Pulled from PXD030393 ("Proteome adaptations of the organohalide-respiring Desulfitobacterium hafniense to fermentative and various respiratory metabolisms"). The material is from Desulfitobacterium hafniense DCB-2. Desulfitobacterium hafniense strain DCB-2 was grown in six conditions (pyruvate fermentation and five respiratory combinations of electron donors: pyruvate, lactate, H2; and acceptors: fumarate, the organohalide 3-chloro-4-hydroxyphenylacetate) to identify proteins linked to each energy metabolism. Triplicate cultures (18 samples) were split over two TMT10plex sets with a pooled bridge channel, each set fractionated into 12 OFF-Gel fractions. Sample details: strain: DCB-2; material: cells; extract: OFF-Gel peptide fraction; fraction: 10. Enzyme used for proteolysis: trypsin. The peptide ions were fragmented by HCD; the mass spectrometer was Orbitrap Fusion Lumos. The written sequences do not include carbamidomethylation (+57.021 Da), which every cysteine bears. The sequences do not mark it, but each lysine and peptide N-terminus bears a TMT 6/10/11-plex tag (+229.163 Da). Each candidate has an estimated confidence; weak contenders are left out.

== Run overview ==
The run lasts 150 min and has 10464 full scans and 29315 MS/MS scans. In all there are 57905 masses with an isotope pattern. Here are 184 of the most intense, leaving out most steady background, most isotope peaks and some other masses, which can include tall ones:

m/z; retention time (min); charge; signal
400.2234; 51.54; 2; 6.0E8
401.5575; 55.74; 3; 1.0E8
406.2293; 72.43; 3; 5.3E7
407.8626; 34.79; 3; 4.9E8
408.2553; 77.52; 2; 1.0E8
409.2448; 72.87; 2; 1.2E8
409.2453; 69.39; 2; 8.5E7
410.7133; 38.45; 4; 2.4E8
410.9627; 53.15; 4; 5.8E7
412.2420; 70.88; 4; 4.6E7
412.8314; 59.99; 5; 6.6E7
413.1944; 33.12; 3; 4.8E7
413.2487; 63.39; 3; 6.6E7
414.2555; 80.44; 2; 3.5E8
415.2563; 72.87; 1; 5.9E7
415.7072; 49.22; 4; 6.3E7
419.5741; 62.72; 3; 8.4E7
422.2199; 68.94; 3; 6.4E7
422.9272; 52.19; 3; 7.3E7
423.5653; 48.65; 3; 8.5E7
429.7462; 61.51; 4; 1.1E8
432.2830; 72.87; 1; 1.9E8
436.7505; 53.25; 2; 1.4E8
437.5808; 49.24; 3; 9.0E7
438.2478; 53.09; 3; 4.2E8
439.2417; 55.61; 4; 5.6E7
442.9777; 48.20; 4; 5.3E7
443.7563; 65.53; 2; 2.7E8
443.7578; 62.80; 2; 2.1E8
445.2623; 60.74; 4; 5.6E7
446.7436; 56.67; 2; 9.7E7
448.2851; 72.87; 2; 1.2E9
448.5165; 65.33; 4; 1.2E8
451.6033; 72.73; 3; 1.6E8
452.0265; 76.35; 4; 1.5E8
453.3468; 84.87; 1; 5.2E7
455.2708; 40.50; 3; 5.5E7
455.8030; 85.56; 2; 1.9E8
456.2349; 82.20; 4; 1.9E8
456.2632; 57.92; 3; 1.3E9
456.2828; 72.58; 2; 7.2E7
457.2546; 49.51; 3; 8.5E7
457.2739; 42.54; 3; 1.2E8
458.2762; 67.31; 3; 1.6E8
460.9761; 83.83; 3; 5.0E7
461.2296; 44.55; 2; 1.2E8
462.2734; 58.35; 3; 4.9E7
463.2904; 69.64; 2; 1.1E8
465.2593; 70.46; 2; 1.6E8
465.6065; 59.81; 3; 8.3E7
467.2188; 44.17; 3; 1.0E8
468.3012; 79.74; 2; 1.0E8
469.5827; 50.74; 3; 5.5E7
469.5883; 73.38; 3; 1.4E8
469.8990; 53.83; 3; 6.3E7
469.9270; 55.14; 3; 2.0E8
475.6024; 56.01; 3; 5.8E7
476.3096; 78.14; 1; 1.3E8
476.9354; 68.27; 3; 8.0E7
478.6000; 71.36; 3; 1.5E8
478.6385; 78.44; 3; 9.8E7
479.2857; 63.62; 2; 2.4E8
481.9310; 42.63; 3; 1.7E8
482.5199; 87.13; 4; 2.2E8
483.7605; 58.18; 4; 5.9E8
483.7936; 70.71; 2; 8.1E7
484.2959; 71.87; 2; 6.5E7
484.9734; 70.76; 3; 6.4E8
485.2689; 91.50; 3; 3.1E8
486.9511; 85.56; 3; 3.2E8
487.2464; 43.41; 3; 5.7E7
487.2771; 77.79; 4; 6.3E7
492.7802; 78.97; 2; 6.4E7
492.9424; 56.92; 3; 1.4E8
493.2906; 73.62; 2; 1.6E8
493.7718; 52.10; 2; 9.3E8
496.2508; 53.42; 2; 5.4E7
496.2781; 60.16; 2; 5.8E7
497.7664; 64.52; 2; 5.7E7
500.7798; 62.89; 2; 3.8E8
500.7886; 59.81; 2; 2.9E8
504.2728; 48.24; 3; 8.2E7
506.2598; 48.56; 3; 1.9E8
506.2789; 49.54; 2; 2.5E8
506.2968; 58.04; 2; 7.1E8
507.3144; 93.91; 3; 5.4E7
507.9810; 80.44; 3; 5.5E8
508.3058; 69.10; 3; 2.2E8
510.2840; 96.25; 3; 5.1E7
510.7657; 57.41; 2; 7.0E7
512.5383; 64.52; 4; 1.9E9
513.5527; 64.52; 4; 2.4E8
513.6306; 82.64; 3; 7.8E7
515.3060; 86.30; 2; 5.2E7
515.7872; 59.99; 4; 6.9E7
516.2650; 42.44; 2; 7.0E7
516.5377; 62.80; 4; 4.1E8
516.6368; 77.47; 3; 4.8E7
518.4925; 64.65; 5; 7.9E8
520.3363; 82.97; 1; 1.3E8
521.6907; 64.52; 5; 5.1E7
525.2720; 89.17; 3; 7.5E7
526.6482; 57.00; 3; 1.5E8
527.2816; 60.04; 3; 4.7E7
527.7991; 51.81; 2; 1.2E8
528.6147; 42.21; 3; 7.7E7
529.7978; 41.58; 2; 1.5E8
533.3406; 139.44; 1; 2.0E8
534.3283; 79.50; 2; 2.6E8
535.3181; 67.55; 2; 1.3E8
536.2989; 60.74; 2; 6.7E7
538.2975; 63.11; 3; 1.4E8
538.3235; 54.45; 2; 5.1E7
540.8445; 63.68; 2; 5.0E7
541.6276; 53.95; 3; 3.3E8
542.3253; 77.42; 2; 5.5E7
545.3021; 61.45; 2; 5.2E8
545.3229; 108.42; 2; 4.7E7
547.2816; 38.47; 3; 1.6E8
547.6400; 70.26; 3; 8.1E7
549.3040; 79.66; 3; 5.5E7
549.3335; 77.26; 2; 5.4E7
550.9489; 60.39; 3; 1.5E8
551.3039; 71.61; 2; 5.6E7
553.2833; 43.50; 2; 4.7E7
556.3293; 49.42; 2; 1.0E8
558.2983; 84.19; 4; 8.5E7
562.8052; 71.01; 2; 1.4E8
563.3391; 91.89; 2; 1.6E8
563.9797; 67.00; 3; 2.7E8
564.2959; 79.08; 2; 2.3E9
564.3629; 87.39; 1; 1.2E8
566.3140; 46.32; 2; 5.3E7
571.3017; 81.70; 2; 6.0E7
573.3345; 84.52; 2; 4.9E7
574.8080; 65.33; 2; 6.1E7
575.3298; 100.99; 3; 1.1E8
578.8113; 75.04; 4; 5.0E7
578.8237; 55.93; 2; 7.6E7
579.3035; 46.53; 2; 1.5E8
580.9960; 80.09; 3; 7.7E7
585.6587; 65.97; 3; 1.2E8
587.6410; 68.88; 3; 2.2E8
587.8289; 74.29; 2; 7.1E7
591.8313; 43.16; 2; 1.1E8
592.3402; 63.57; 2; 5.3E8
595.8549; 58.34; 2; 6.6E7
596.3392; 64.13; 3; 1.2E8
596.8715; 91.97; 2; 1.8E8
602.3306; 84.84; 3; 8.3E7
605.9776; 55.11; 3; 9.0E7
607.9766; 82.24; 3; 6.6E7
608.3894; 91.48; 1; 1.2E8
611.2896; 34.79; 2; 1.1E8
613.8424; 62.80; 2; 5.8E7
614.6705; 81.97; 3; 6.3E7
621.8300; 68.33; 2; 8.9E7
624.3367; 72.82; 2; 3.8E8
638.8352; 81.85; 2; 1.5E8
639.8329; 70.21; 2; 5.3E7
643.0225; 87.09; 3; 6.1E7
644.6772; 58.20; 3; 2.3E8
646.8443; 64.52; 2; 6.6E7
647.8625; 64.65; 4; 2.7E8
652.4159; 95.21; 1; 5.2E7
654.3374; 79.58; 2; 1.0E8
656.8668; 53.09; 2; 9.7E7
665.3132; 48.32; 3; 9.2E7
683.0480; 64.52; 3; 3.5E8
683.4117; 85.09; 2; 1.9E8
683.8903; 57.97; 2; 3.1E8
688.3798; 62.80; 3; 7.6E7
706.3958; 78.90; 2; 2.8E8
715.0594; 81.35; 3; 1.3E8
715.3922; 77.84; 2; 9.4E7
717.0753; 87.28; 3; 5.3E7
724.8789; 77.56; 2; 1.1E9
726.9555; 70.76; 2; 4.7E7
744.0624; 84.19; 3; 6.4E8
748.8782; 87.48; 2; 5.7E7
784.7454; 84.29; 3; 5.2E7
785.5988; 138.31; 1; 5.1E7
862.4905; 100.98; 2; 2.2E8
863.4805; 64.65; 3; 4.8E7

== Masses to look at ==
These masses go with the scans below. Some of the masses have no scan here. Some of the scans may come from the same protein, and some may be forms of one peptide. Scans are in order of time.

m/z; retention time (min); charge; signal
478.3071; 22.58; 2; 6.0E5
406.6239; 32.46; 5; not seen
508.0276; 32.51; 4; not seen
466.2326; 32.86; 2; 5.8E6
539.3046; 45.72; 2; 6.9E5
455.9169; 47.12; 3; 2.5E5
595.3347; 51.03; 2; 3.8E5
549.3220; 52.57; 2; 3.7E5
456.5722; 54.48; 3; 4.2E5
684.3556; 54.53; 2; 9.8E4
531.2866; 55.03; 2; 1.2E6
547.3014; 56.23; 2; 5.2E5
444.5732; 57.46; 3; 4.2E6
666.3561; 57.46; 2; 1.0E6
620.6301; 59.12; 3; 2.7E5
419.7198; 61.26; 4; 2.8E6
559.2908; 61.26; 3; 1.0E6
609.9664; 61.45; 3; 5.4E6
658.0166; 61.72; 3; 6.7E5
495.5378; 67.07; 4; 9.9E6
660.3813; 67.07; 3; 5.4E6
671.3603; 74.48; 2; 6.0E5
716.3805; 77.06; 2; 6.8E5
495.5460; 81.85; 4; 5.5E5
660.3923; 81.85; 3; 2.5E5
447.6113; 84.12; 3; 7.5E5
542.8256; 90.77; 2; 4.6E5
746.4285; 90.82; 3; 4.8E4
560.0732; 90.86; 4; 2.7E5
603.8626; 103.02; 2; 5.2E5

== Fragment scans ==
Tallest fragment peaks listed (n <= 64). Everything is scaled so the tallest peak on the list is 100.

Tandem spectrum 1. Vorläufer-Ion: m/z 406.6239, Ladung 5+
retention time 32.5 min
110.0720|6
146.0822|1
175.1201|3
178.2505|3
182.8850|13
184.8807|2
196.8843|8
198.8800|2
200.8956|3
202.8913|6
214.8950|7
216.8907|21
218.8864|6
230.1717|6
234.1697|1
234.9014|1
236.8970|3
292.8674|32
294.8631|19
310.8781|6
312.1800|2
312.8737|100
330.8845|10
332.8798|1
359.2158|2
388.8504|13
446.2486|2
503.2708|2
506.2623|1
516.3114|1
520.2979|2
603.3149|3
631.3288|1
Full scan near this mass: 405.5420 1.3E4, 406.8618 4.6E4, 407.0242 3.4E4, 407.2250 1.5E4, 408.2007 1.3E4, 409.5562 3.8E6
Assigned peaks: y1 +R 175.1201, y2 +H 312.1800, y4 +GH 506.2623, y5 +P 603.3149, y7 2+ +KA 516.3114, b1 +E 359.2158, b2 +S 446.2486, b3 +G 503.2708, b4 +Q 631.3288, Imm-H 110.0720, cleaved tag 230.1717
Shortlist:
* ESGQETHKAPGHHR 90%
Protein: Glutamate racemase (murI, B8FVK7)

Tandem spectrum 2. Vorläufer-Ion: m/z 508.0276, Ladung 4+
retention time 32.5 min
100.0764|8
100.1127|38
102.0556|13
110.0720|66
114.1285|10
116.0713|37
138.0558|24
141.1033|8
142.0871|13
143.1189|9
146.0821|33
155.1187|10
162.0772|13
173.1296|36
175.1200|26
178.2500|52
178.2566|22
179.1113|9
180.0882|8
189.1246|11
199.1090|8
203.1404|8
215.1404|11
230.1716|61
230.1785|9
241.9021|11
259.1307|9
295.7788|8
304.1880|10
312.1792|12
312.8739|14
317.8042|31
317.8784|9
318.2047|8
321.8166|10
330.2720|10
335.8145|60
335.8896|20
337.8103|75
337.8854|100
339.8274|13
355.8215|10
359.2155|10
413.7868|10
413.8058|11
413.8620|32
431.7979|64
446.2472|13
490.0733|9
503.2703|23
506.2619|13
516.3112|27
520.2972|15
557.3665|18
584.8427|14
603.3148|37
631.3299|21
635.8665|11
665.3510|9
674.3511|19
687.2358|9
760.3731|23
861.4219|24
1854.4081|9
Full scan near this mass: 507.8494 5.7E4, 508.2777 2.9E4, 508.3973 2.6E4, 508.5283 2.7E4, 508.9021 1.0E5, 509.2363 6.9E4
Same neutral mass as scan 1, at another charge and at about the same time. Shared peaks include scan 1's b2, b3, b4, y1, y2, y4, y5 and y7 2+.
Assigned peaks: y1 +R 175.1200, y2 +H 312.1792, y4 +GH 506.2619, y5 +P 603.3148, y6 +A 674.3511, y7 2+ +K 516.3112, y8 2+ +H 584.8427, b1 +E 359.2155, b2 +S 446.2472, b3 +G 503.2703, b4 +Q 631.3299, b5 +E 760.3731, b6 +T 861.4219, Imm-E 102.0556, Imm-H 110.0720, cleaved tag 230.1716
Shortlist:
* ESGQETHKAPGHHR 99%
Protein: Glutamate racemase (murI, B8FVK7)

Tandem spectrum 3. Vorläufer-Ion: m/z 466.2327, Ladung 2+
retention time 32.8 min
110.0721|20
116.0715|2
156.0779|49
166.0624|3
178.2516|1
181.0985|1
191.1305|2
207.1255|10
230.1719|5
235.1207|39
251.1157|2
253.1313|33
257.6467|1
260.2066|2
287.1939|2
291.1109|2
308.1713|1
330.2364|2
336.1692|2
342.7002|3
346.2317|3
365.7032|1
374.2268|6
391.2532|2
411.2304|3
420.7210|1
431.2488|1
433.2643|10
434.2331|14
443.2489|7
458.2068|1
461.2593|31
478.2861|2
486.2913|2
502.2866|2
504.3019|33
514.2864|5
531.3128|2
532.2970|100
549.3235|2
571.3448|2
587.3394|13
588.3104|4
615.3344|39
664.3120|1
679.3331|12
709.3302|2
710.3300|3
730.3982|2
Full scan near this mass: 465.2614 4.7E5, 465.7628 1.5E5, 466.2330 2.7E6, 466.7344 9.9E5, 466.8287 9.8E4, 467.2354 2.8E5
Assigned peaks: y1 +H 156.0779, y2 +P 253.1313, b1 +G 287.1939, b2 +S 374.2268, b3 +S 461.2593, b4 +A 532.2970, b5 +M(+15.99) 679.3331, y2-H2O 235.1207, y3-CH4SO 336.1692, b3-H2O 443.2489, b4-H2O 514.2864, b5-CH4SO 615.3344, a2 346.2317, a3 433.2643, a4 504.3019, parent-CH4SO 2+ 434.2331, Imm-H 110.0721, cleaved tag 230.1719
Shortlist:
* GSSAM(+15.99)PH 99%
Protein: Adenylosuccinate lyase (Dhaf_1473, B8FP00)

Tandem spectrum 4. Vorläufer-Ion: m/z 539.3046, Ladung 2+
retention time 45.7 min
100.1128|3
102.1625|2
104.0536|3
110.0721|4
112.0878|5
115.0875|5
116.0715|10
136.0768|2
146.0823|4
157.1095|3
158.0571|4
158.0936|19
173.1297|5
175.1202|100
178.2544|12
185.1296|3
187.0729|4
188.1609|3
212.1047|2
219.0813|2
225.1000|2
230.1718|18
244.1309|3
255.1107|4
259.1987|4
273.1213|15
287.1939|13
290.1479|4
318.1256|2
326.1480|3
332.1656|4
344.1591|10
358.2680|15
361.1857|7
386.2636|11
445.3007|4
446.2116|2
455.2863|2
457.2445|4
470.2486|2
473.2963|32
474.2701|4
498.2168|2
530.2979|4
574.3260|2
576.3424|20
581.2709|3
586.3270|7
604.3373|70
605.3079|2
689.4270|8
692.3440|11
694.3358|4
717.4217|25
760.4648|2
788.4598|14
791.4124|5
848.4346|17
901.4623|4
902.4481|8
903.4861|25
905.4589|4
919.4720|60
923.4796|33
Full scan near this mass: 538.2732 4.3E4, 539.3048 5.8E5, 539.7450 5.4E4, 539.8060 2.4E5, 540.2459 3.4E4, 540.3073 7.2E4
Assigned peaks: y1 +R 175.1202, y2 +D 290.1479, y3 +A 361.1857, y4 +I 474.2701, y5 +M 605.3079, y6 +S 692.3440, y7 +V 791.4124, b1 +G 287.1939, b2 +V 386.2636, b3 +S 473.2963, b4 +M 604.3373, b5 +I 717.4217, b6 +A 788.4598, b7 +D 903.4861, y1-H2O 157.1095, y1-NH3 158.0936, y2-NH3 273.1213, y3-NH3 344.1591, y4-NH3 457.2445, b3-H2O 455.2863, b4-H2O 586.3270, a1 259.1987, a2 358.2680, a3 445.3007, a4 576.3424, a5 689.4270, a6 760.4648, parent-H2O 2+ 530.2979, int. IA 185.1296, int. AD 187.0729, int. SM 219.0813, int. SMI 332.1656, Imm-M 104.0536, Imm-R-NH3 112.0878, cleaved tag 230.1718
Shortlist:
* GVSMIADR 99%
Protein: Elongation factor G (fusA, B8G1W3)

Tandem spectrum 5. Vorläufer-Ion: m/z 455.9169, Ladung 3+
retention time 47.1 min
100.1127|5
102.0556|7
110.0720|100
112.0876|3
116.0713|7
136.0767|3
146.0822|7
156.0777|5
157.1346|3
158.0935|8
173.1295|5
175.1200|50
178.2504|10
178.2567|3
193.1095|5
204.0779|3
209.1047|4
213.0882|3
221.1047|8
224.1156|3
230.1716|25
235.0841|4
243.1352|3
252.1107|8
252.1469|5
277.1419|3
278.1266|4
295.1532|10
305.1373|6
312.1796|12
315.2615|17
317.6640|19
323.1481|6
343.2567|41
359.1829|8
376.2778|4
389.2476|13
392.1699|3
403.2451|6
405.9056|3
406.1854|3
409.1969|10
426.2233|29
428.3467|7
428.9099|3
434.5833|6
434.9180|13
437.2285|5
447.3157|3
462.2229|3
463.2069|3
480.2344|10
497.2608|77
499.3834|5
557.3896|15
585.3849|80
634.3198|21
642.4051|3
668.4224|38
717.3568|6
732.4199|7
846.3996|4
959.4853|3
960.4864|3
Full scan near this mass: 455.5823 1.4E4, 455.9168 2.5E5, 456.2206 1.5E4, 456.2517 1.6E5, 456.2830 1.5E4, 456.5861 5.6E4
Assigned peaks: y1 +R 175.1200, y2 +H 312.1796, y3 +N 426.2233, y4 +A 497.2608, y5 +H 634.3198, y5 2+ 317.6640, b1 +I 343.2567, b3 +LQ(+0.98) 585.3849, b4 +M(+15.99) 732.4199, y1-NH3 158.0935, y2-NH3 295.1532, y3-NH3 409.1969, y4-NH3 480.2344, y6-CH4SO 717.3568, y7-CH4SO 846.3996, y8-CH4SO 959.4853, b4-CH4SO 668.4224, a1 315.2615, a2 428.3467, a3 557.3896, parent-CH4SO 3+ 434.5833, int. HA 209.1047, int. NH-CO 224.1156, int. LQ(+0.98) 243.1352, int. NH 252.1107, int. HAN 323.1481, Imm-H 110.0720, Imm-R-NH3 112.0876, cleaved tag 230.1716, y8-CH4SO 13C 960.4864
Shortlist:
* ILQ(+0.98)M(+15.99)HANHR 98%
Protein: Elongation factor G (fusA, B8G1W3)

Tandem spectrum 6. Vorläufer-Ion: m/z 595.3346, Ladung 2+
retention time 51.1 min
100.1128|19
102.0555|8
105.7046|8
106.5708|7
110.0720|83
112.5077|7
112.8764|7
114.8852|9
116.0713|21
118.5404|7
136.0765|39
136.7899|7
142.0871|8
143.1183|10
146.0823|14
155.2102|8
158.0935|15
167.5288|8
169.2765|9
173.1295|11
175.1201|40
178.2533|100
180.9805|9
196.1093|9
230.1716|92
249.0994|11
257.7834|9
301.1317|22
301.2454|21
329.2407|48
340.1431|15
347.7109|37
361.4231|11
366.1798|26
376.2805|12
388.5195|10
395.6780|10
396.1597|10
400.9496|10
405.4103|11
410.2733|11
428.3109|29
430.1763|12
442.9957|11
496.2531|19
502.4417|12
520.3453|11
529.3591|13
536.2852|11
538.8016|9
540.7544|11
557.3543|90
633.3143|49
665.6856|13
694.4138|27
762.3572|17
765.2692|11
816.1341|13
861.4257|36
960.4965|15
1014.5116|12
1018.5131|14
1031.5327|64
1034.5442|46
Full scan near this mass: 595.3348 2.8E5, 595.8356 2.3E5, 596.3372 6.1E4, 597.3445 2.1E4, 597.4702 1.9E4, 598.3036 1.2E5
Assigned peaks: y1 +R 175.1201, y4 +YTG 496.2531, y5 +H 633.3143, y6 +E 762.3572, y7 +V 861.4257, b1 +V 329.2407, b2 +V 428.3109, b3 +E 557.3543, b4 +H 694.4138, b4 2+ 347.7109, y1-NH3 158.0935, a1 301.2454, a3 529.3591, int. HY 301.1317, int. VEH 366.1798, int. EHY 430.1763, Imm-E 102.0555, Imm-H 110.0720, Imm-Y 136.0765, cleaved tag 230.1716
Shortlist:
* VVEHYTGR 98%
Protein: Transcriptional regulator domain protein (Dhaf_0105, B8FZ91)

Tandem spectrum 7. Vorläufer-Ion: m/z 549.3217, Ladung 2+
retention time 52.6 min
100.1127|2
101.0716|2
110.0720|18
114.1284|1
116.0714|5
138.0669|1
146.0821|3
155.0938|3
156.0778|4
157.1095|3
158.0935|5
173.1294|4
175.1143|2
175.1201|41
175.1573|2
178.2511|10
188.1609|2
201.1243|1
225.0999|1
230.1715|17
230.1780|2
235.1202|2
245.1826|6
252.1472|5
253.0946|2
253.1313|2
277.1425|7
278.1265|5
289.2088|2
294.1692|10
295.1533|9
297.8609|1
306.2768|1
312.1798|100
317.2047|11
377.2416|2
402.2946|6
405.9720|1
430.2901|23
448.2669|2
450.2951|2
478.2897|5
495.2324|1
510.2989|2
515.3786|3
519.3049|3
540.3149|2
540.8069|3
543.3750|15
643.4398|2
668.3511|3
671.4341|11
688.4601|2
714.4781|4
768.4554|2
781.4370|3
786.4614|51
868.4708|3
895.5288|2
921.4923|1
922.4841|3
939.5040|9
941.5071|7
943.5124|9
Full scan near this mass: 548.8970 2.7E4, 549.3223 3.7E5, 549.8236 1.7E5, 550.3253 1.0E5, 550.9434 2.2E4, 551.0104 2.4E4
Assigned peaks: y1 +R 175.1201, y2 +H 312.1798, y5 +IQD 668.3511, y6 +L 781.4370, b1 +S 317.2047, b2 +L 430.2901, b3 +I 543.3750, b4 +Q 671.4341, b5 +D 786.4614, y1-H2O 157.1095, y1-NH3 158.0935, y2-H2O 294.1692, y2-NH3 295.1533, b5-H2O 768.4554, a1 289.2088, a2 402.2946, a3 515.3786, a4 643.4398, parent-H2O 2+ 540.3149, parent-NH3 2+ 540.8069, int. DH-CO 225.0999, int. DH 253.0946, Imm-Q 101.0716, Imm-H 110.0720, cleaved tag 230.1715
Shortlist:
* SLIQDHR 99%
Protein: Beta-lactamase domain protein (Dhaf_1031, B8FZL7)

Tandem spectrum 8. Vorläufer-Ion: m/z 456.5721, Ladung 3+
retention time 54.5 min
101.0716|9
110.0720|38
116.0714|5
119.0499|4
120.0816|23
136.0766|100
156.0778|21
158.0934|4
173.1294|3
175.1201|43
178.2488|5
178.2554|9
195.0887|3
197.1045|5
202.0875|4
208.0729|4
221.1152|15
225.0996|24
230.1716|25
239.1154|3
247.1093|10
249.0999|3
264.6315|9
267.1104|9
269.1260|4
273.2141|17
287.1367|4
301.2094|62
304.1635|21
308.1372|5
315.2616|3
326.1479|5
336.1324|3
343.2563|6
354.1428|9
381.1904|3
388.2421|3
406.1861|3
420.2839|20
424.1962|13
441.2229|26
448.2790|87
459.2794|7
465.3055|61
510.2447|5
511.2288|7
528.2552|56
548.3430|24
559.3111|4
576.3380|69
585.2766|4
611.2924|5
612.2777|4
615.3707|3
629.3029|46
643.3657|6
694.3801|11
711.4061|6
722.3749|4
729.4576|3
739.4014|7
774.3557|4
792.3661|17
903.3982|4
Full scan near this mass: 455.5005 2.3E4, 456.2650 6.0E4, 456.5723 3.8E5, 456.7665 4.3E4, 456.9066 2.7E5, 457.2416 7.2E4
Assigned peaks: y1 +R 175.1201, y2 +E 304.1635, y3 +H 441.2229, y3 2+ 221.1152, y4 +S 528.2552, y4 2+ 264.6315, y5 +T 629.3029, y6 +Y 792.3661, b1 +A 301.2094, b2 +F 448.2790, b3 +Q 576.3380, b4 +Y 739.4014, y1-NH3 158.0934, y2-NH3 287.1367, y3-NH3 424.1962, y4-H2O 510.2447, y4-NH3 511.2288, y5-H2O 611.2924, y5-NH3 612.2777, y6-H2O 774.3557, y7-NH3 903.3982, b3-NH3 559.3111, b4-NH3 722.3749, a1 273.2141, a2 420.2839, a3 548.3430, a4 711.4061, int. SH-CO 197.1045, int. SH 225.0996, int. HE-CO 239.1154, int. HE-H2O 249.0999, int. HE 267.1104, int. TSH-H2O 308.1372, int. TSH 326.1479, int. SHE-H2O 336.1324, int. SHE 354.1428, Imm-Q 101.0716, Imm-H 110.0720, Imm-F 120.0816, Imm-Y 136.0766, cleaved tag 230.1716
Shortlist:
* AFQYTSHER 99%
Protein: Putative serine protein kinase, PrkA (Dhaf_3006, B8FYV6)

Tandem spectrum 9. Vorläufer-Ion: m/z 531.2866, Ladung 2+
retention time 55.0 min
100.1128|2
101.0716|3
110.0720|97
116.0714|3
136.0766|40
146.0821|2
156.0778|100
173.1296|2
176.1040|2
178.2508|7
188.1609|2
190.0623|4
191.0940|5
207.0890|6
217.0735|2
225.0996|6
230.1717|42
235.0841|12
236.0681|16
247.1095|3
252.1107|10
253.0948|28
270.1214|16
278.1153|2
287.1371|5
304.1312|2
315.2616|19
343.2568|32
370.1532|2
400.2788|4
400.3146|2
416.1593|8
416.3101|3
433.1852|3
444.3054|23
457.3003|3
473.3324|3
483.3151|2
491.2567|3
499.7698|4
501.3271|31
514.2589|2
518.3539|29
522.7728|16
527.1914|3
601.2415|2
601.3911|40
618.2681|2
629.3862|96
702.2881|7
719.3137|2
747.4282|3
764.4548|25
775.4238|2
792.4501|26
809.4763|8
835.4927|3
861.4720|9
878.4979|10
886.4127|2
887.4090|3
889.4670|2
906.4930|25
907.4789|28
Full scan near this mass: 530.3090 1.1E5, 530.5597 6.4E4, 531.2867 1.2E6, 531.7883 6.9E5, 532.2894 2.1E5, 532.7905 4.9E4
Assigned peaks: y1 +H 156.0778, y2 +N 270.1214, y3 +Y 433.1852, y5 +GQ 618.2681, y6 +T 719.3137, b1 +I 343.2568, b2 +T 444.3054, b3 +G 501.3271, b4 +Q 629.3862, b5 +Y 792.4501, b6 +N 906.4930, y2-H2O 252.1107, y2-NH3 253.0948, y3-NH3 416.1593, y5-NH3 601.2415, y6-NH3 702.2881, b3-H2O 483.3151, b5-NH3 775.4238, b6-NH3 889.4670, a1 315.2616, a2 416.3101, a3 473.3324, a4 601.3911, a5 764.4548, a6 878.4979, parent-NH3 2+ 522.7728, int. YN 278.1153, int. TGQ 287.1371, Imm-Q 101.0716, Imm-H 110.0720, Imm-Y 136.0766, cleaved tag 230.1717
Shortlist:
* ITGQYNH 99%
Protein: 3'-phosphate/5'-hydroxy nucleic acid ligase (Dhaf_2546, B8FV64)

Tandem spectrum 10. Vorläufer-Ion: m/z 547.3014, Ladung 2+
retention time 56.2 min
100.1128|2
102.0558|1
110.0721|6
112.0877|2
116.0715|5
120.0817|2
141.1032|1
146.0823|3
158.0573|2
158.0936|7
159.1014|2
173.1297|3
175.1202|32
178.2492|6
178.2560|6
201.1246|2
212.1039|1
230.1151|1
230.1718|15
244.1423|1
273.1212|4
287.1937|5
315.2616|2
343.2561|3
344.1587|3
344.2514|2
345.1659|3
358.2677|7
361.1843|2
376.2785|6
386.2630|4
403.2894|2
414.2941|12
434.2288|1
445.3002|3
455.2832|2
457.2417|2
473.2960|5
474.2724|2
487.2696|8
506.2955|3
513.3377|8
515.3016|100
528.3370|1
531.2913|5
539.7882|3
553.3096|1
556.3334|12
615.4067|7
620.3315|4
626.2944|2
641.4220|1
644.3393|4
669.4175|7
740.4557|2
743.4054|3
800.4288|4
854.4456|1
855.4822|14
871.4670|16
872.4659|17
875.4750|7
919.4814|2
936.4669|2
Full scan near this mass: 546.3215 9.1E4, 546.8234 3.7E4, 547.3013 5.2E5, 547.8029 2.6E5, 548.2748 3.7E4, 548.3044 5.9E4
Relative to scan 4, the neutral mass is about 15.99 Da heavier. Shared peaks include scan 4's b1, b2, b3, y1, y3 and y4. Moved by the same mass: scan 4's b4 to 620.3315, b7 to 919.4814.
Assigned peaks: y1 +R 175.1202, y3 +AD 361.1843, y4 +I 474.2724, b1 +G 287.1937, b2 +V 386.2630, b3 +S 473.2960, b4 +M(+15.99) 620.3315, b7 +IAD 919.4814, y1-NH3 158.0936, y2-NH3 273.1212, y3-NH3 344.1587, y4-NH3 457.2417, y6-CH4SO 644.3393, y7-CH4SO 743.4054, b3-H2O 455.2832, b4-CH4SO 556.3334, b5-CH4SO 669.4175, b6-CH4SO 740.4557, b7-CH4SO 855.4822, a2 358.2677, a3 445.3002, parent-CH4SO 2+ 515.3016, Imm-R-NH3 112.0877, cleaved tag 230.1718
Shortlist:
* GVSM(+15.99)IADR 99%
Protein: Elongation factor G (fusA, B8G1W3)

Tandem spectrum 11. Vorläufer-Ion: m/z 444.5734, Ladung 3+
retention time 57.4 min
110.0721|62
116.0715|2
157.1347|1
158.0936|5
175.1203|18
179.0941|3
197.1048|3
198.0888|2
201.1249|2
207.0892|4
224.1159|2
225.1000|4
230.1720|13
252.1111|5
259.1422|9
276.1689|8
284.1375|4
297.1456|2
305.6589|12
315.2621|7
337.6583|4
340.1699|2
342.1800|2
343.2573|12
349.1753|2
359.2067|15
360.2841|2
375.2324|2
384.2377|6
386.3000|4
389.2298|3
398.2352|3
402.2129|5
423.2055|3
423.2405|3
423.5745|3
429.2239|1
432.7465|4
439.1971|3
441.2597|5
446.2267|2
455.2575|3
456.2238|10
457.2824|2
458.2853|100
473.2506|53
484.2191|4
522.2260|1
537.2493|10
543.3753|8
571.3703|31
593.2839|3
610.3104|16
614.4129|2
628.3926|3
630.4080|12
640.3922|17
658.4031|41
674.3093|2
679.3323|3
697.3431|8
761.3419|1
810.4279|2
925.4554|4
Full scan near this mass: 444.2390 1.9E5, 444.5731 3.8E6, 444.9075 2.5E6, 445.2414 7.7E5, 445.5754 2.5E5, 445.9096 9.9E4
Assigned peaks: y1 +R 175.1203, y2 +T 276.1689, y3 +M(+15.99) 423.2055, y4 +N 537.2493, y5 +H 674.3093, y5 2+ 337.6583, y6 +S 761.3419, b1 +I 343.2573, b2 +D 458.2853, b3 +L 571.3703, b4 +S 658.4031, b5 2+ +H 398.2352, b6 2+ +N 455.2575, y1-NH3 158.0936, y2-NH3 259.1422, y3-CH4SO 359.2067, y4-CH4SO 473.2506, y5-CH4SO 610.3104, y5-CH4SO 2+ 305.6589, y6-CH4SO 697.3431, y7-CH4SO 810.4279, y8-CH4SO 925.4554, b4-H2O 640.3922, b5-H2O 2+ 389.2298, a1 315.2621, a3 543.3753, a4 630.4080, parent-CH4SO 3+ 423.2405, int. SH-CO 197.1048, int. LS 201.1249, int. SH-H2O 207.0892, int. HN-CO 224.1159, int. SH 225.1000, int. HN 252.1111, Imm-H 110.0721, cleaved tag 230.1720, parent-CH4SO 3+ 13C 423.5745
Shortlist:
* IDLSHNM(+15.99)TR 99%
Protein: Multifunctional fusion protein (msrA, B8FW60)

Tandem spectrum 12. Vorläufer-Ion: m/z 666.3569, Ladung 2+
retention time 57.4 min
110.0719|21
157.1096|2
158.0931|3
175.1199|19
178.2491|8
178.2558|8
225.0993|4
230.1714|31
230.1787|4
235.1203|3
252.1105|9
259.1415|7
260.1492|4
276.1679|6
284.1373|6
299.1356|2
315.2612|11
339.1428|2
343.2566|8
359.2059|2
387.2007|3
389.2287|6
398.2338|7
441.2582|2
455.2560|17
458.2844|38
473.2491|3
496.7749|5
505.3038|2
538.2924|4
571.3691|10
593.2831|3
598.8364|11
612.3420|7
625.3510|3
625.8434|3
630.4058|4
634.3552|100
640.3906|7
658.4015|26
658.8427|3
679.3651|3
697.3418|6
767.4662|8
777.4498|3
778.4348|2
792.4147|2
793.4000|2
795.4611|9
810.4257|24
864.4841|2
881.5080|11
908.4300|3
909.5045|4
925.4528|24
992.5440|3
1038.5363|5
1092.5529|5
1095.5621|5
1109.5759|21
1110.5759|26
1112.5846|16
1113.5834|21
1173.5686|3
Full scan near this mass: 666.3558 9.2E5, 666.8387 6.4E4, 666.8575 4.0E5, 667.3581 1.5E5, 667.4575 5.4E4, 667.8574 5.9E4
The same neutral mass as scan 11, in a different charge state and at about the same time. Recurring here: that scan's b1, b2, b3, b4, b5 2+, b6 2+, y1 and y2.
Assigned peaks: y1 +R 175.1199, y2 +T 276.1679, b1 +I 343.2566, b2 +D 458.2844, b3 +L 571.3691, b4 +S 658.4015, b5 +H 795.4611, b5 2+ 398.2338, b6 +N 909.5045, b6 2+ 455.2560, y1-H2O 157.1096, y1-NH3 158.0931, y2-NH3 259.1415, y3-CH4SO 359.2059, y4-CH4SO 473.2491, y6-CH4SO 697.3418, y7-CH4SO 810.4257, y8-CH4SO 925.4528, b4-H2O 640.3906, b5-H2O 777.4498, b5-H2O 2+ 389.2287, b7-CH4SO 992.5440, b7-H2O 1038.5363, a1 315.2612, a4 630.4058, a5 767.4662, a6 881.5080, parent-CH4SO 2+ 634.3552, int. SHN 339.1428, Imm-H 110.0719, cleaved tag 230.1714
Shortlist:
* IDLSHNM(+15.99)TR 99%
Protein: Multifunctional fusion protein (msrA, B8FW60)

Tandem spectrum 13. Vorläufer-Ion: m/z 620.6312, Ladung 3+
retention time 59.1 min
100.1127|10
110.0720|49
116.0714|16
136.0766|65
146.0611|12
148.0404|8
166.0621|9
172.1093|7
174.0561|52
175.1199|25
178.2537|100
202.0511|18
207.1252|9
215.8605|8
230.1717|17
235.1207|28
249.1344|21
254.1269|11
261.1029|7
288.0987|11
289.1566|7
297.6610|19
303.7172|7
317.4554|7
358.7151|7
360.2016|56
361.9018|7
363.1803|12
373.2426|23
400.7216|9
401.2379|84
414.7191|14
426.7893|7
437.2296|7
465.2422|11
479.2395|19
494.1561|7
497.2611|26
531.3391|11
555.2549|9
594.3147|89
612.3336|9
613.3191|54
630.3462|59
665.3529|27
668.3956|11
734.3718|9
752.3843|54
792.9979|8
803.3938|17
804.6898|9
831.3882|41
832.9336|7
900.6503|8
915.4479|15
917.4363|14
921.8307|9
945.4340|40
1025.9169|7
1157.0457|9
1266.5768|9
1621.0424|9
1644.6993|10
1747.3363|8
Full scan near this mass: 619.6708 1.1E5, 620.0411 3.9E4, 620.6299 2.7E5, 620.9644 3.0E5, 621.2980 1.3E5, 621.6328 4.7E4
Assigned peaks: y1 +R 175.1199, y4 +GAG 360.2016, y5 +H 497.2611, y5 2+ 249.1344, y6 +P 594.3147, y6 2+ 297.6610, y7 +A 665.3529, y8 +S 752.3843, y9 +Y 915.4479, b2 +GN 401.2379, b4 +PD 613.3191, b5 +W(+31.99) 831.3882, b6 +N 945.4340, b9 +YSA 1266.5768, y8-H2O 734.3718, a2 373.2426, a5 803.3938, a6 917.4363, int. PH-CO 207.1252, int. PH 235.1207, int. APHG 363.1803, Imm-H 110.0720, Imm-Y 136.0766, cleaved tag 230.1717
Shortlist:
* GNPDW(+31.99)NYSAPHGAGR 90%
Protein: 3'-phosphate/5'-hydroxy nucleic acid ligase (Dhaf_2546, B8FV64)

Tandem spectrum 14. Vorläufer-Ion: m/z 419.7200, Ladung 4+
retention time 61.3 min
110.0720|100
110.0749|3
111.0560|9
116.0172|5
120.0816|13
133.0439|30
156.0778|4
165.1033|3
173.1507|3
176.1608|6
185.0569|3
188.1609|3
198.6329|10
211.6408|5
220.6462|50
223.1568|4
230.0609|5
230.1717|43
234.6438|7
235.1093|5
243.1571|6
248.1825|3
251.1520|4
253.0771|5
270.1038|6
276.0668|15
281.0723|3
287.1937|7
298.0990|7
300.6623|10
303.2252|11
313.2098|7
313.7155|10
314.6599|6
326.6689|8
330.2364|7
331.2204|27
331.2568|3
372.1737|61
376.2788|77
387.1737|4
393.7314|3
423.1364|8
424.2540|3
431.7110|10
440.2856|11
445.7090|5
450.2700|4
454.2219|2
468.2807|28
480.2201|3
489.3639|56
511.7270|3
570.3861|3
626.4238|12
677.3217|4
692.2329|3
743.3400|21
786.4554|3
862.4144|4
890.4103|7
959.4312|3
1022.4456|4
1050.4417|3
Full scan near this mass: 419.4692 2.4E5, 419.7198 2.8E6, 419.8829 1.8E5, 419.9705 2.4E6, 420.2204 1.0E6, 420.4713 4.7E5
Assigned peaks: y1 +K 376.2788, y2 +L 489.3639, y3 +H 626.4238, y3 2+ 313.7155, y4 +C 786.4554, y4 2+ 393.7314, b1 +T 331.2204, b2 +H 468.2807, b2 2+ 234.6438, b3 2+ +C 314.6599, b4 +D 743.3400, b4 2+ 372.1737, b5 +F 890.4103, b5 2+ 445.7090, b6 +C 1050.4417, b2-H2O 450.2700, a1 303.2252, a2 440.2856, a5 862.4144, a6 1022.4456, int. HL-CO 223.1568, int. HL 251.1520, int. HC-CO 270.1038, int. CD 276.0668, int. HC 298.0990, int. CDF 423.1364, Imm-H 110.0720, Imm-F 120.0816, Imm-C(cam) 133.0439, cleaved tag 230.1717
Shortlist:
* THCDFCHLK 99%
Protein: Vitamin B12 dependent methionine synthase activation region (Dhaf_3878, B8FSA6)

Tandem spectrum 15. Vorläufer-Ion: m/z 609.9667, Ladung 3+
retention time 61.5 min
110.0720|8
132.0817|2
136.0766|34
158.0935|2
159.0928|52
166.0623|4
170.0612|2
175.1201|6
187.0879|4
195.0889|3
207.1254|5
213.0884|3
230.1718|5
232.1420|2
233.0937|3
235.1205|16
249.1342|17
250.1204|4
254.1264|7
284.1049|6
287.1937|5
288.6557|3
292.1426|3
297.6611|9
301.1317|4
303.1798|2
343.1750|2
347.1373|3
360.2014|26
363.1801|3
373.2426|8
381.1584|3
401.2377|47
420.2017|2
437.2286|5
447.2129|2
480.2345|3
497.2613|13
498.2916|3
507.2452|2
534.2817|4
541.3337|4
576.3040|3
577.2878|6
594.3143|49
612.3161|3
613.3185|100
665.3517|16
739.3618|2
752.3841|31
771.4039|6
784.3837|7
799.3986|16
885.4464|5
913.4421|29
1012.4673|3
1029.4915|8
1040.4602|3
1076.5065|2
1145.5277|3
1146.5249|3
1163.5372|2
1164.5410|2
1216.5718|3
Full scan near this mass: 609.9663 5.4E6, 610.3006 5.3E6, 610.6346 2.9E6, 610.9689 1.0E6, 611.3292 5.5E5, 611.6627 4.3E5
Against scan 13, this peptide measures about 31.99 Da lighter. The peaks in common include that scan's y1, y4, y5, y5 2+, y6, y6 2+, y7 and y8. Shifted by that mass: scan 13's b5 to 799.3986, b6 to 913.4421.
Assigned peaks: y1 +R 175.1201, y2 +G 232.1420, y3 +A 303.1798, y4 +G 360.2014, y5 +H 497.2613, y5 2+ 249.1342, y6 +P 594.3143, y6 2+ 297.6611, y7 +A 665.3517, y8 +S 752.3841, y10 +NY 1029.4915, b1 +G 287.1937, b2 +N 401.2377, b3 +P 498.2916, b4 +D 613.3185, b5 +W 799.3986, b6 +N 913.4421, b7 +Y 1076.5065, b8 +S 1163.5372, y1-NH3 158.0935, y4-NH3 343.1750, y5-NH3 480.2345, y6-NH3 577.2878, y10-NH3 1012.4673, b8-H2O 1145.5277, b9-H2O 1216.5718, a2 373.2426, a5 771.4039, a6 885.4464, int. HG 195.0889, int. PH-CO 207.1254, int. PD 213.0884, int. PH 235.1205, int. PHG 292.1426, int. WN 301.1317, int. APHG 363.1801, int. PHGAG 420.2017, Imm-H 110.0720, Imm-Y 136.0766, Imm-W 159.0928, cleaved tag 230.1718, b8-H2O 13C 1146.5249, b8 13C 1164.5410
Shortlist:
* GNPDWNYSAPHGAGR 99%
Protein: 3'-phosphate/5'-hydroxy nucleic acid ligase (Dhaf_2546, B8FV64)

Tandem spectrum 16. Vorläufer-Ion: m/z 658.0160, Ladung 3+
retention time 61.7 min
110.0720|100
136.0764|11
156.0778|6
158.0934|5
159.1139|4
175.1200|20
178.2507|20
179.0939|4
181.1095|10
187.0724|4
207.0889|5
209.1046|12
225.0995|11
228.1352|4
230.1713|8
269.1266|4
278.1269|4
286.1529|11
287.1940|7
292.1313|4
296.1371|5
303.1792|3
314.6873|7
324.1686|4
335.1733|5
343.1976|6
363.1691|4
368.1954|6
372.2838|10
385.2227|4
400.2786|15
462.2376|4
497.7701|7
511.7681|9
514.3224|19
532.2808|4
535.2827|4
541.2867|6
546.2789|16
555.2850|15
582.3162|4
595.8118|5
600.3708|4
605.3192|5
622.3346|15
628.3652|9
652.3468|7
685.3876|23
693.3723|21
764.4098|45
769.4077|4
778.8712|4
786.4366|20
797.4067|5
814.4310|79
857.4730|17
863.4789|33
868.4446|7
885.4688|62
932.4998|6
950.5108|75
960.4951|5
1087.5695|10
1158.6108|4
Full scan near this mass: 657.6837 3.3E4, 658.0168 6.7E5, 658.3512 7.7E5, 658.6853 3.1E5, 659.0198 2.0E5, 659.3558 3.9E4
Assigned peaks: y1 +R 175.1200, y2 +Q 303.1792, y5 +GYV 622.3346, y6 +A 693.3723, y7 +A 764.4098, y8 +V 863.4789, y9 +S 950.5108, y10 +H 1087.5695, y11 +A 1158.6108, b1 +G 287.1940, b2 +I 400.2786, b3 +N 514.3224, b4 +N 628.3652, b5 +G 685.3876, b6 +E 814.4310, b7 +A 885.4688, b8 2+ +H 511.7681, b9 2+ +S 555.2850, y1-NH3 158.0934, y2-NH3 286.1529, y3-NH3 385.2227, y9-H2O 932.4998, y10-H2O 2+ 535.2827, b6-NH3 797.4067, b7-NH3 868.4446, b9-H2O 2+ 546.2789, b10-H2O 2+ 595.8118, a2 372.2838, a4 600.3708, a6 786.4366, a7 857.4730, parent-NH3 3+ 652.3468, int. AH-CO 181.1095, int. GE 187.0724, int. HS-H2O 207.0889, int. AH 209.1046, int. HS 225.0995, int. IN 228.1352, int. AHS-H2O 278.1269, int. AGY 292.1313, int. AHS 296.1371, int. HSV 324.1686, int. AAGY 363.1691, Imm-H 110.0720, Imm-Y 136.0764, cleaved tag 230.1713
Shortlist:
* GINNGEAHSVAAGYVQR 99%
Protein: Uncharacterized protein (Dhaf_3696, B8FR25)

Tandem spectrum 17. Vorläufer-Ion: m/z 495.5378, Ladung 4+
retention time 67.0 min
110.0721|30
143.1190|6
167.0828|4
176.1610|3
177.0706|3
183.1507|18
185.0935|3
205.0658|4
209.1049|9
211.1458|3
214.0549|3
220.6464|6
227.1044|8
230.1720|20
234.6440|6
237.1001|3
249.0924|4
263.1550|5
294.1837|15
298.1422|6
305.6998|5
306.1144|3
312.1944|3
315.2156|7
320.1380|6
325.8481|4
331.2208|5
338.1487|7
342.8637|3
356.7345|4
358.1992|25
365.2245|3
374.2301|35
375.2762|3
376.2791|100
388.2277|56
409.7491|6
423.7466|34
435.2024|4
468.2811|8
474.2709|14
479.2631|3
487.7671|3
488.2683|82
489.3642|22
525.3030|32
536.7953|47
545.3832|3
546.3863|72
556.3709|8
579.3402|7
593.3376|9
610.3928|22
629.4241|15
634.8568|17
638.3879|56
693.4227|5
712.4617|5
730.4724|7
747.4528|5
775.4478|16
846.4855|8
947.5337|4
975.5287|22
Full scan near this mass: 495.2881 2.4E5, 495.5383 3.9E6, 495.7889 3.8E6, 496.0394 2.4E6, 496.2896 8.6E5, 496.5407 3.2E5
Assigned peaks: y1 +K 376.2791, y2 +L 489.3642, y3 +G 546.3863, y4 +M(+15.99) 693.4227, b1 +T 331.2208, b2 +H 468.2811, b2 2+ 234.6440, b3 +G 525.3030, b3 2+ 263.1550, b4 +I 638.3879, b5 +H 775.4478, b5 2+ 388.2277, b6 +A 846.4855, b6 2+ 423.7466, b7 +E 975.5287, b7 2+ 488.2683, b7 3+ 325.8481, b8 2+ +P 536.7953, b8 3+ 358.1992, b9 2+ +I 593.3376, y4-CH4SO 629.4241, y5-CH4SO 730.4724, b7-H2O 2+ 479.2631, b10-H2O 2+ 634.8568, a4 610.3928, a5 747.4528, a7 947.5337, int. M(+15.99)G-CO 177.0706, int. PI-CO 183.1507, int. M(+15.99)G 205.0658, int. HA 209.1049, int. PI 211.1458, int. EP 227.1044, int. TM(+15.99) 249.0924, int. PIT-H2O 294.1837, int. AEP 298.1422, int. TM(+15.99)G 306.1144, int. PIT 312.1944, int. HAE-H2O 320.1380, int. HAE 338.1487, int. HAEP 435.2024, Imm-H 110.0721, cleaved tag 230.1720
Shortlist:
* THGIHAEPITM(+15.99)GLK 99%
Protein: Adenylosuccinate lyase (Dhaf_1473, B8FP00)

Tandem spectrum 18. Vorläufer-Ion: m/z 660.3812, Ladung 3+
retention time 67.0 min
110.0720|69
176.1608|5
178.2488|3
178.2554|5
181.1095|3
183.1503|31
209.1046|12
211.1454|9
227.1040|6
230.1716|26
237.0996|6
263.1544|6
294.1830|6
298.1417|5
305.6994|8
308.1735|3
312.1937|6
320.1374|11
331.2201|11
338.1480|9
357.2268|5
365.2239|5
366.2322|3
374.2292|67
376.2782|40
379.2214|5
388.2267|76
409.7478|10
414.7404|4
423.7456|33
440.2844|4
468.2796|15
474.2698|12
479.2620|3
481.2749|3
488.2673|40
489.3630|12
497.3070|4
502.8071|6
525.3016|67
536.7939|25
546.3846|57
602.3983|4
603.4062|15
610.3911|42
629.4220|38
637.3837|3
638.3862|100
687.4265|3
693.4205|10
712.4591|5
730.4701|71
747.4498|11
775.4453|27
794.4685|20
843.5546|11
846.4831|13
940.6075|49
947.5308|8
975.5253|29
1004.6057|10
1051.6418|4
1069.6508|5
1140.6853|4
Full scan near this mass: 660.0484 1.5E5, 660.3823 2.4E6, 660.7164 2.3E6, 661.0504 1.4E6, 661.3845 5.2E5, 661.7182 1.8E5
Same neutral mass as scan 17, in a different charge state and at about the same time. Recurring here: that scan's b6 2+, b7, b7 2+, b8 2+, y1, y2, y3 and y4.
Assigned peaks: y1 +K 376.2782, y2 +L 489.3630, y3 +G 546.3846, y4 +M(+15.99) 693.4205, y5 +T 794.4685, y7 +PI 1004.6057, y7 2+ 502.8071, b1 +T 331.2201, b2 +H 468.2796, b3 +G 525.3016, b3 2+ 263.1544, b4 +I 638.3862, b5 +H 775.4453, b5 2+ 388.2267, b6 +A 846.4831, b6 2+ 423.7456, b7 +E 975.5253, b7 2+ 488.2673, b8 2+ +P 536.7939, y4-CH4SO 629.4220, y5-CH4SO 730.4701, y6-CH4SO 843.5546, y7-CH4SO 940.6075, y8-CH4SO 1069.6508, y9-CH4SO 1140.6853, b5-H2O 2+ 379.2214, b6-H2O 2+ 414.7404, b7-H2O 2+ 479.2620, a2 440.2844, a3 497.3070, a4 610.3911, a5 747.4498, a7 947.5308, int. HA-CO 181.1095, int. PI-CO 183.1503, int. HA 209.1046, int. PI 211.1454, int. EP 227.1040, int. PIT-H2O 294.1830, int. AEP 298.1417, int. HGI 308.1735, int. PIT 312.1937, int. HAE-H2O 320.1374, int. HAE 338.1480, Imm-H 110.0720, cleaved tag 230.1716
Shortlist:
* THGIHAEPITM(+15.99)GLK 99%
Protein: Adenylosuccinate lyase (Dhaf_1473, B8FP00)

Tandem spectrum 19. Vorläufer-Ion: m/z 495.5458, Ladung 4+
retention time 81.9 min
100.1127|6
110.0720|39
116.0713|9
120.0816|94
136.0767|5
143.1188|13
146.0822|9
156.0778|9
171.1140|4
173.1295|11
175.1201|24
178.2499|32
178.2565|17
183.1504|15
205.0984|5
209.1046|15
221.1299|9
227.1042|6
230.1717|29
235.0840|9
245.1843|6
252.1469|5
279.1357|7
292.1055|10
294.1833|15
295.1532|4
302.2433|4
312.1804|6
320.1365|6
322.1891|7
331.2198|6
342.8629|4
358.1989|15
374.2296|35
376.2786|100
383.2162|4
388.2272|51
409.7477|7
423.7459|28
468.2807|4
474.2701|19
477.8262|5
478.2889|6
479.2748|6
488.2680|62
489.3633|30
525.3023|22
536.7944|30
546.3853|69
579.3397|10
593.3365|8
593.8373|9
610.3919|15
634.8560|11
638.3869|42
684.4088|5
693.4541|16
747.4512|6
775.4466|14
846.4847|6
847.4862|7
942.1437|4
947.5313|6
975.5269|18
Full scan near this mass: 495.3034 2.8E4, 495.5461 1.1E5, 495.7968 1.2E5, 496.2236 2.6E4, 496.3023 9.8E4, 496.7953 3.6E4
Assigned peaks: y1 +K 376.2786, y2 +L 489.3633, y2 2+ 245.1843, y3 +G 546.3853, y4 +F 693.4541, b1 +T 331.2198, b2 +H 468.2807, b3 +G 525.3023, b4 +I 638.3869, b5 +H 775.4466, b5 2+ 388.2272, b6 +A 846.4847, b6 2+ 423.7459, b7 +E 975.5269, b7 2+ 488.2680, b8 2+ +P 536.7944, b8 3+ 358.1989, b9 2+ +L 593.3365, b10-H2O 2+ 634.8560, a4 610.3919, a5 747.4512, a7 947.5313, int. GI-CO 143.1188, int. GI 171.1140, int. FG 205.0984, int. HA 209.1046, int. EP 227.1042, int. IHA 322.1891, Imm-H 110.0720, Imm-F 120.0816, cleaved tag 230.1717, b9 2+ 13C 593.8373, b6 13C 847.4862
Shortlist:
* THGIHAEPLTFGLK 99%
Protein: Adenylosuccinate lyase (Dhaf_4928, B8G0I6)

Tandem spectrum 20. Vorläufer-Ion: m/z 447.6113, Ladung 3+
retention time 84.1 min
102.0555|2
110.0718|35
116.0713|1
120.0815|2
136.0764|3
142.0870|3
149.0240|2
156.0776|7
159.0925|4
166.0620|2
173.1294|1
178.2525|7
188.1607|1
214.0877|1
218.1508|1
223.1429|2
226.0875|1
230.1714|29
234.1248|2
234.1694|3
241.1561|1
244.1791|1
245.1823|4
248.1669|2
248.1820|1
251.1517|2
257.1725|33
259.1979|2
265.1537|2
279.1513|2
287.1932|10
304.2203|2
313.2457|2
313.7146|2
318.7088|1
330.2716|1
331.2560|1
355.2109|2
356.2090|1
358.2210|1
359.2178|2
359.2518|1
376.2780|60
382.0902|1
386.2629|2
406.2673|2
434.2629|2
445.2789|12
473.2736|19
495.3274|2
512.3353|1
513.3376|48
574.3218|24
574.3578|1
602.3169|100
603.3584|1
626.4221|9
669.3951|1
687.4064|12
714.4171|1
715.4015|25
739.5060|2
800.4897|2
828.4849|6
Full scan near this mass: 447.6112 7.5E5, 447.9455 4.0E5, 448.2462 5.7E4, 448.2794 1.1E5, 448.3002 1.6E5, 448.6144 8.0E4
Assigned peaks: y1 +K 376.2780, y2 +H 513.3376, y2 2+ 257.1725, y3 +L 626.4221, y3 2+ 313.7146, y4 +I 739.5060, b1 +G 287.1932, b2 +W 473.2736, b3 +E 602.3169, b4 +I 715.4015, b5 +L 828.4849, y1-NH3 359.2518, y2-H2O 495.3274, a1 259.1979, a2 445.2789, a3 574.3218, a4 687.4064, a5 800.4897, int. LH 251.1517, Imm-E 102.0555, Imm-H 110.0718, Imm-W 159.0925, cleaved tag 230.1714
Shortlist:
* GWEILHK 99%
Protein: Transcriptional regulator domain protein (Dhaf_0105, B8FZ91)

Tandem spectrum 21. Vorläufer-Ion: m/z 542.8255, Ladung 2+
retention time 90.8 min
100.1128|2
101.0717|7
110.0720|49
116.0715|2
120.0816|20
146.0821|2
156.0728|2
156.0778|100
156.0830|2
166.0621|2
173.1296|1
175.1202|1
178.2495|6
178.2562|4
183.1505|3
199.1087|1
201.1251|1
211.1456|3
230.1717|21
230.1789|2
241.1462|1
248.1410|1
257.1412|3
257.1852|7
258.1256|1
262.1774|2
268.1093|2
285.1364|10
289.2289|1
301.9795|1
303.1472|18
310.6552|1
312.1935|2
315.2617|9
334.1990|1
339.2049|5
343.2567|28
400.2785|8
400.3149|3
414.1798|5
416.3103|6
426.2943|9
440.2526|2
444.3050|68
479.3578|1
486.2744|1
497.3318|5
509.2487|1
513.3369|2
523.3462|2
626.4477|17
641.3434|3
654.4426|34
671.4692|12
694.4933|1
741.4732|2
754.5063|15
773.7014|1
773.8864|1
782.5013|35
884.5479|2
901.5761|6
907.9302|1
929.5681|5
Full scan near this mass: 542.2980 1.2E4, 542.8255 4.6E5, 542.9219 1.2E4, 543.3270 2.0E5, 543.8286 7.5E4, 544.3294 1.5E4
Assigned peaks: y1 +H 156.0778, y2 +F 303.1472, y5 +PLQ 641.3434, b1 +L 343.2567, b2 +T 444.3050, b4 +PL 654.4426, b5 +Q 782.5013, b6 +F 929.5681, y2-H2O 285.1364, y3-NH3 414.1798, b2-H2O 426.2943, b3-H2O 523.3462, a1 315.2617, a2 416.3103, a4 626.4477, a5 754.5063, a6 901.5761, int. PL-CO 183.1505, int. TP 199.1087, int. PL 211.1456, int. TPL 312.1935, int. PLQ 339.2049, int. TPLQ 440.2526, int. PLQF 486.2744, Imm-Q 101.0717, Imm-H 110.0720, Imm-F 120.0816, cleaved tag 230.1717
Shortlist:
* LTPLQFH 90%
Protein: Multifunctional fusion protein (msrA, B8FW60)

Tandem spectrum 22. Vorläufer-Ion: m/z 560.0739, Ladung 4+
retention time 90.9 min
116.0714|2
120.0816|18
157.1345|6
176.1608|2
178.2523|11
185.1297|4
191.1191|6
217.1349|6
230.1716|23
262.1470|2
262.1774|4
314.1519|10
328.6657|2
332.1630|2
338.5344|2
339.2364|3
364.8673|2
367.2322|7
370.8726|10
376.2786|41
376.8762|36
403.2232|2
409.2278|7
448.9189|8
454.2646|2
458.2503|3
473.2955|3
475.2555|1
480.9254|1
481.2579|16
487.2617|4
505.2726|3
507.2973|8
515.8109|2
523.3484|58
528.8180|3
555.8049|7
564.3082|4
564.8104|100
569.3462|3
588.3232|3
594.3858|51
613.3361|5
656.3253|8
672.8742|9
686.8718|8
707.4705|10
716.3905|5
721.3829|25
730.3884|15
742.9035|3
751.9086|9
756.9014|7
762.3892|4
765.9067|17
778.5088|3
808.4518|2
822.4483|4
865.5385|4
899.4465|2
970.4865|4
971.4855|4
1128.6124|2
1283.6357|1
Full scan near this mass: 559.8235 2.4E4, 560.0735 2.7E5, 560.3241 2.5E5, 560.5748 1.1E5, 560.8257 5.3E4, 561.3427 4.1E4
Assigned peaks: y1 +K 376.2786, y2 +F 523.3484, y2 2+ 262.1774, y3 +A 594.3858, y4 +L 707.4705, y5 +A 778.5088, y6 +S 865.5385, b1 +H 367.2322, b2 +S 454.2646, b4 +SD 656.3253, b4 2+ 328.6657, b5 2+ +K 507.2973, b5 3+ 338.5344, b6 +D 1128.6124, b6 2+ 564.8104, b6 3+ 376.8762, b7 2+ +P 613.3361, b7 3+ 409.2278, b8 2+ +F 686.8718, b8 3+ 458.2503, b9 2+ +S 730.3884, b9 3+ 487.2617, b10 2+ +A 765.9067, b11 2+ +L 822.4483, b3-H2O 2+ 262.1470, b6-H2O 2+ 555.8049, b9-H2O 2+ 721.3829, b10-H2O 2+ 756.9014, a1 339.2364, int. AL-CO 157.1345, int. AL 185.1297, int. PFS-H2O 314.1519, int. PFS 332.1630, int. DK 473.2955, int. DKD 588.3232, Imm-F 120.0816, cleaved tag 230.1716
Shortlist:
* HSSDKDPFSALAFK 99%
Protein: Elongation factor G (fusA, B8G1W3)

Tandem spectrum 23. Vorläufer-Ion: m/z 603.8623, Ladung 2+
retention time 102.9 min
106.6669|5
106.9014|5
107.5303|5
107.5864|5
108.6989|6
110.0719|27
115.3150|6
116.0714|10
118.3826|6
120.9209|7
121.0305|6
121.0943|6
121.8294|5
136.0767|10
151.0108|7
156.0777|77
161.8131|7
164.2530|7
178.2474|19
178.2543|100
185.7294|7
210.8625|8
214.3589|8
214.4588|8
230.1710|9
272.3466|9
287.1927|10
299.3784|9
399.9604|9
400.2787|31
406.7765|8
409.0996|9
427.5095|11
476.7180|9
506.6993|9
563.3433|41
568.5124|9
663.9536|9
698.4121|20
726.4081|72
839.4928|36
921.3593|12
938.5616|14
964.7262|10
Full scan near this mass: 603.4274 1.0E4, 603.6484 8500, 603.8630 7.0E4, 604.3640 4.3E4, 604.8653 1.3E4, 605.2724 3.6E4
Assigned peaks: y1 +H 156.0777, b1 +G 287.1927, b2 +I 400.2787, b3 +Y 563.3433, b4 +Y 726.4081, b5 +L 839.4928, b6 +V 938.5616, a4 698.4121, Imm-H 110.0719, Imm-Y 136.0767, cleaved tag 230.1710
Shortlist:
* GIYYLVIH 99%
Protein: 3'-phosphate/5'-hydroxy nucleic acid ligase (Dhaf_2546, B8FV64)

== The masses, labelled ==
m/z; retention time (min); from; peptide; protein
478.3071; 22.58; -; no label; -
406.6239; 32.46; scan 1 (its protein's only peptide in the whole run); ESGQETHKAPGHHR; murI (rests on one peptide)
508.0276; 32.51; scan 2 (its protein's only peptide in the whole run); ESGQETHKAPGHHR; murI (rests on one peptide)
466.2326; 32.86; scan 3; GSSAM(+15.99)PH; Adenylosuccinate lyase (B8FP00)
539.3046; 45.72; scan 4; GVSMIADR; fusA
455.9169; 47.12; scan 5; ILQ(+0.98)M(+15.99)HANHR; fusA
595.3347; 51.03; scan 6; VVEHYTGR; Transcriptional regulator domain protein (B8FZ91)
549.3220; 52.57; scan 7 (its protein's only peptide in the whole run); SLIQDHR; Beta-lactamase domain protein (B8FZL7) (rests on one peptide)
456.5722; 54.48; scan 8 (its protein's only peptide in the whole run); AFQYTSHER; Putative serine protein kinase, PrkA (B8FYV6) (rests on one peptide)
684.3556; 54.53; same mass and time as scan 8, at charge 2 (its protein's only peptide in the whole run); AFQYTSHER; Putative serine protein kinase, PrkA (B8FYV6) (rests on one peptide)
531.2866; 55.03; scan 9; ITGQYNH; 3'-phosphate/5'-hydroxy nucleic acid ligase (B8FV64)
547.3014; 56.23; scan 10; GVSM(+15.99)IADR; fusA
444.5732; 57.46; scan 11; IDLSHNM(+15.99)TR; msrA
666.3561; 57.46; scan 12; IDLSHNM(+15.99)TR; msrA
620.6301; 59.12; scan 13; GNPDW(+31.99)NYSAPHGAGR; 3'-phosphate/5'-hydroxy nucleic acid ligase (B8FV64)
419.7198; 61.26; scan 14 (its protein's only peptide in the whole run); THCDFCHLK; Vitamin B12 dependent methionine synthase activation region (B8FSA6) (rests on one peptide)
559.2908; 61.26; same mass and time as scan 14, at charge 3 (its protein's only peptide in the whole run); THCDFCHLK; Vitamin B12 dependent methionine synthase activation region (B8FSA6) (rests on one peptide)
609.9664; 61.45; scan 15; GNPDWNYSAPHGAGR; 3'-phosphate/5'-hydroxy nucleic acid ligase (B8FV64)
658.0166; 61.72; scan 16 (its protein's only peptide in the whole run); GINNGEAHSVAAGYVQR; Uncharacterized protein (B8FR25) (rests on one peptide)
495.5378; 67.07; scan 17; THGIHAEPITM(+15.99)GLK; Adenylosuccinate lyase (B8FP00)
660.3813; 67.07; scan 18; THGIHAEPITM(+15.99)GLK; Adenylosuccinate lyase (B8FP00)
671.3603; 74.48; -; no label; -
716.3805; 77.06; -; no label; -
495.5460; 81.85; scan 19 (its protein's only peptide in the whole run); THGIHAEPLTFGLK; Adenylosuccinate lyase (B8G0I6) (rests on one peptide)
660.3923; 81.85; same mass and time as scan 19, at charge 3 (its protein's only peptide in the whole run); THGIHAEPLTFGLK; Adenylosuccinate lyase (B8G0I6) (rests on one peptide)
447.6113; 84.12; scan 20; GWEILHK; Transcriptional regulator domain protein (B8FZ91)
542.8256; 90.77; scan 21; LTPLQFH; msrA
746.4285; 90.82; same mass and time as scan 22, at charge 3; HSSDKDPFSALAFK; fusA
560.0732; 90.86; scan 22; HSSDKDPFSALAFK; fusA
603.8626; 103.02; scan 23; GIYYLVIH; 3'-phosphate/5'-hydroxy nucleic acid ligase (B8FV64)

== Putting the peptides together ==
- Scans 3, 17 and 18: 2 peptides of Adenylosuccinate lyase (Dhaf_1473, B8FP00). These scans cover residues 140-153 and 261-267 of its 431 residues.
- Scans 4, 5, 10 and 22: 3 peptides of Elongation factor G (fusA, B8G1W3). These scans cover residues 147-154, 301-314 and 354-362 of its 692 residues.
- Scans 6 and 20: 2 peptides of Transcriptional regulator domain protein (Dhaf_0105, B8FZ91). These scans cover residues 314-320 and 909-916 of its 969 residues.
- Scans 9, 13, 15 and 23: 3 peptides of 3'-phosphate/5'-hydroxy nucleic acid ligase (Dhaf_2546, B8FV64). These scans cover residues 4-10, 155-162 and 316-330 of its 400 residues.
- Scans 11, 12 and 21: 2 peptides of Multifunctional fusion protein (msrA, B8FW60). These scans cover residues 188-194 and 256-264 of its 320 residues.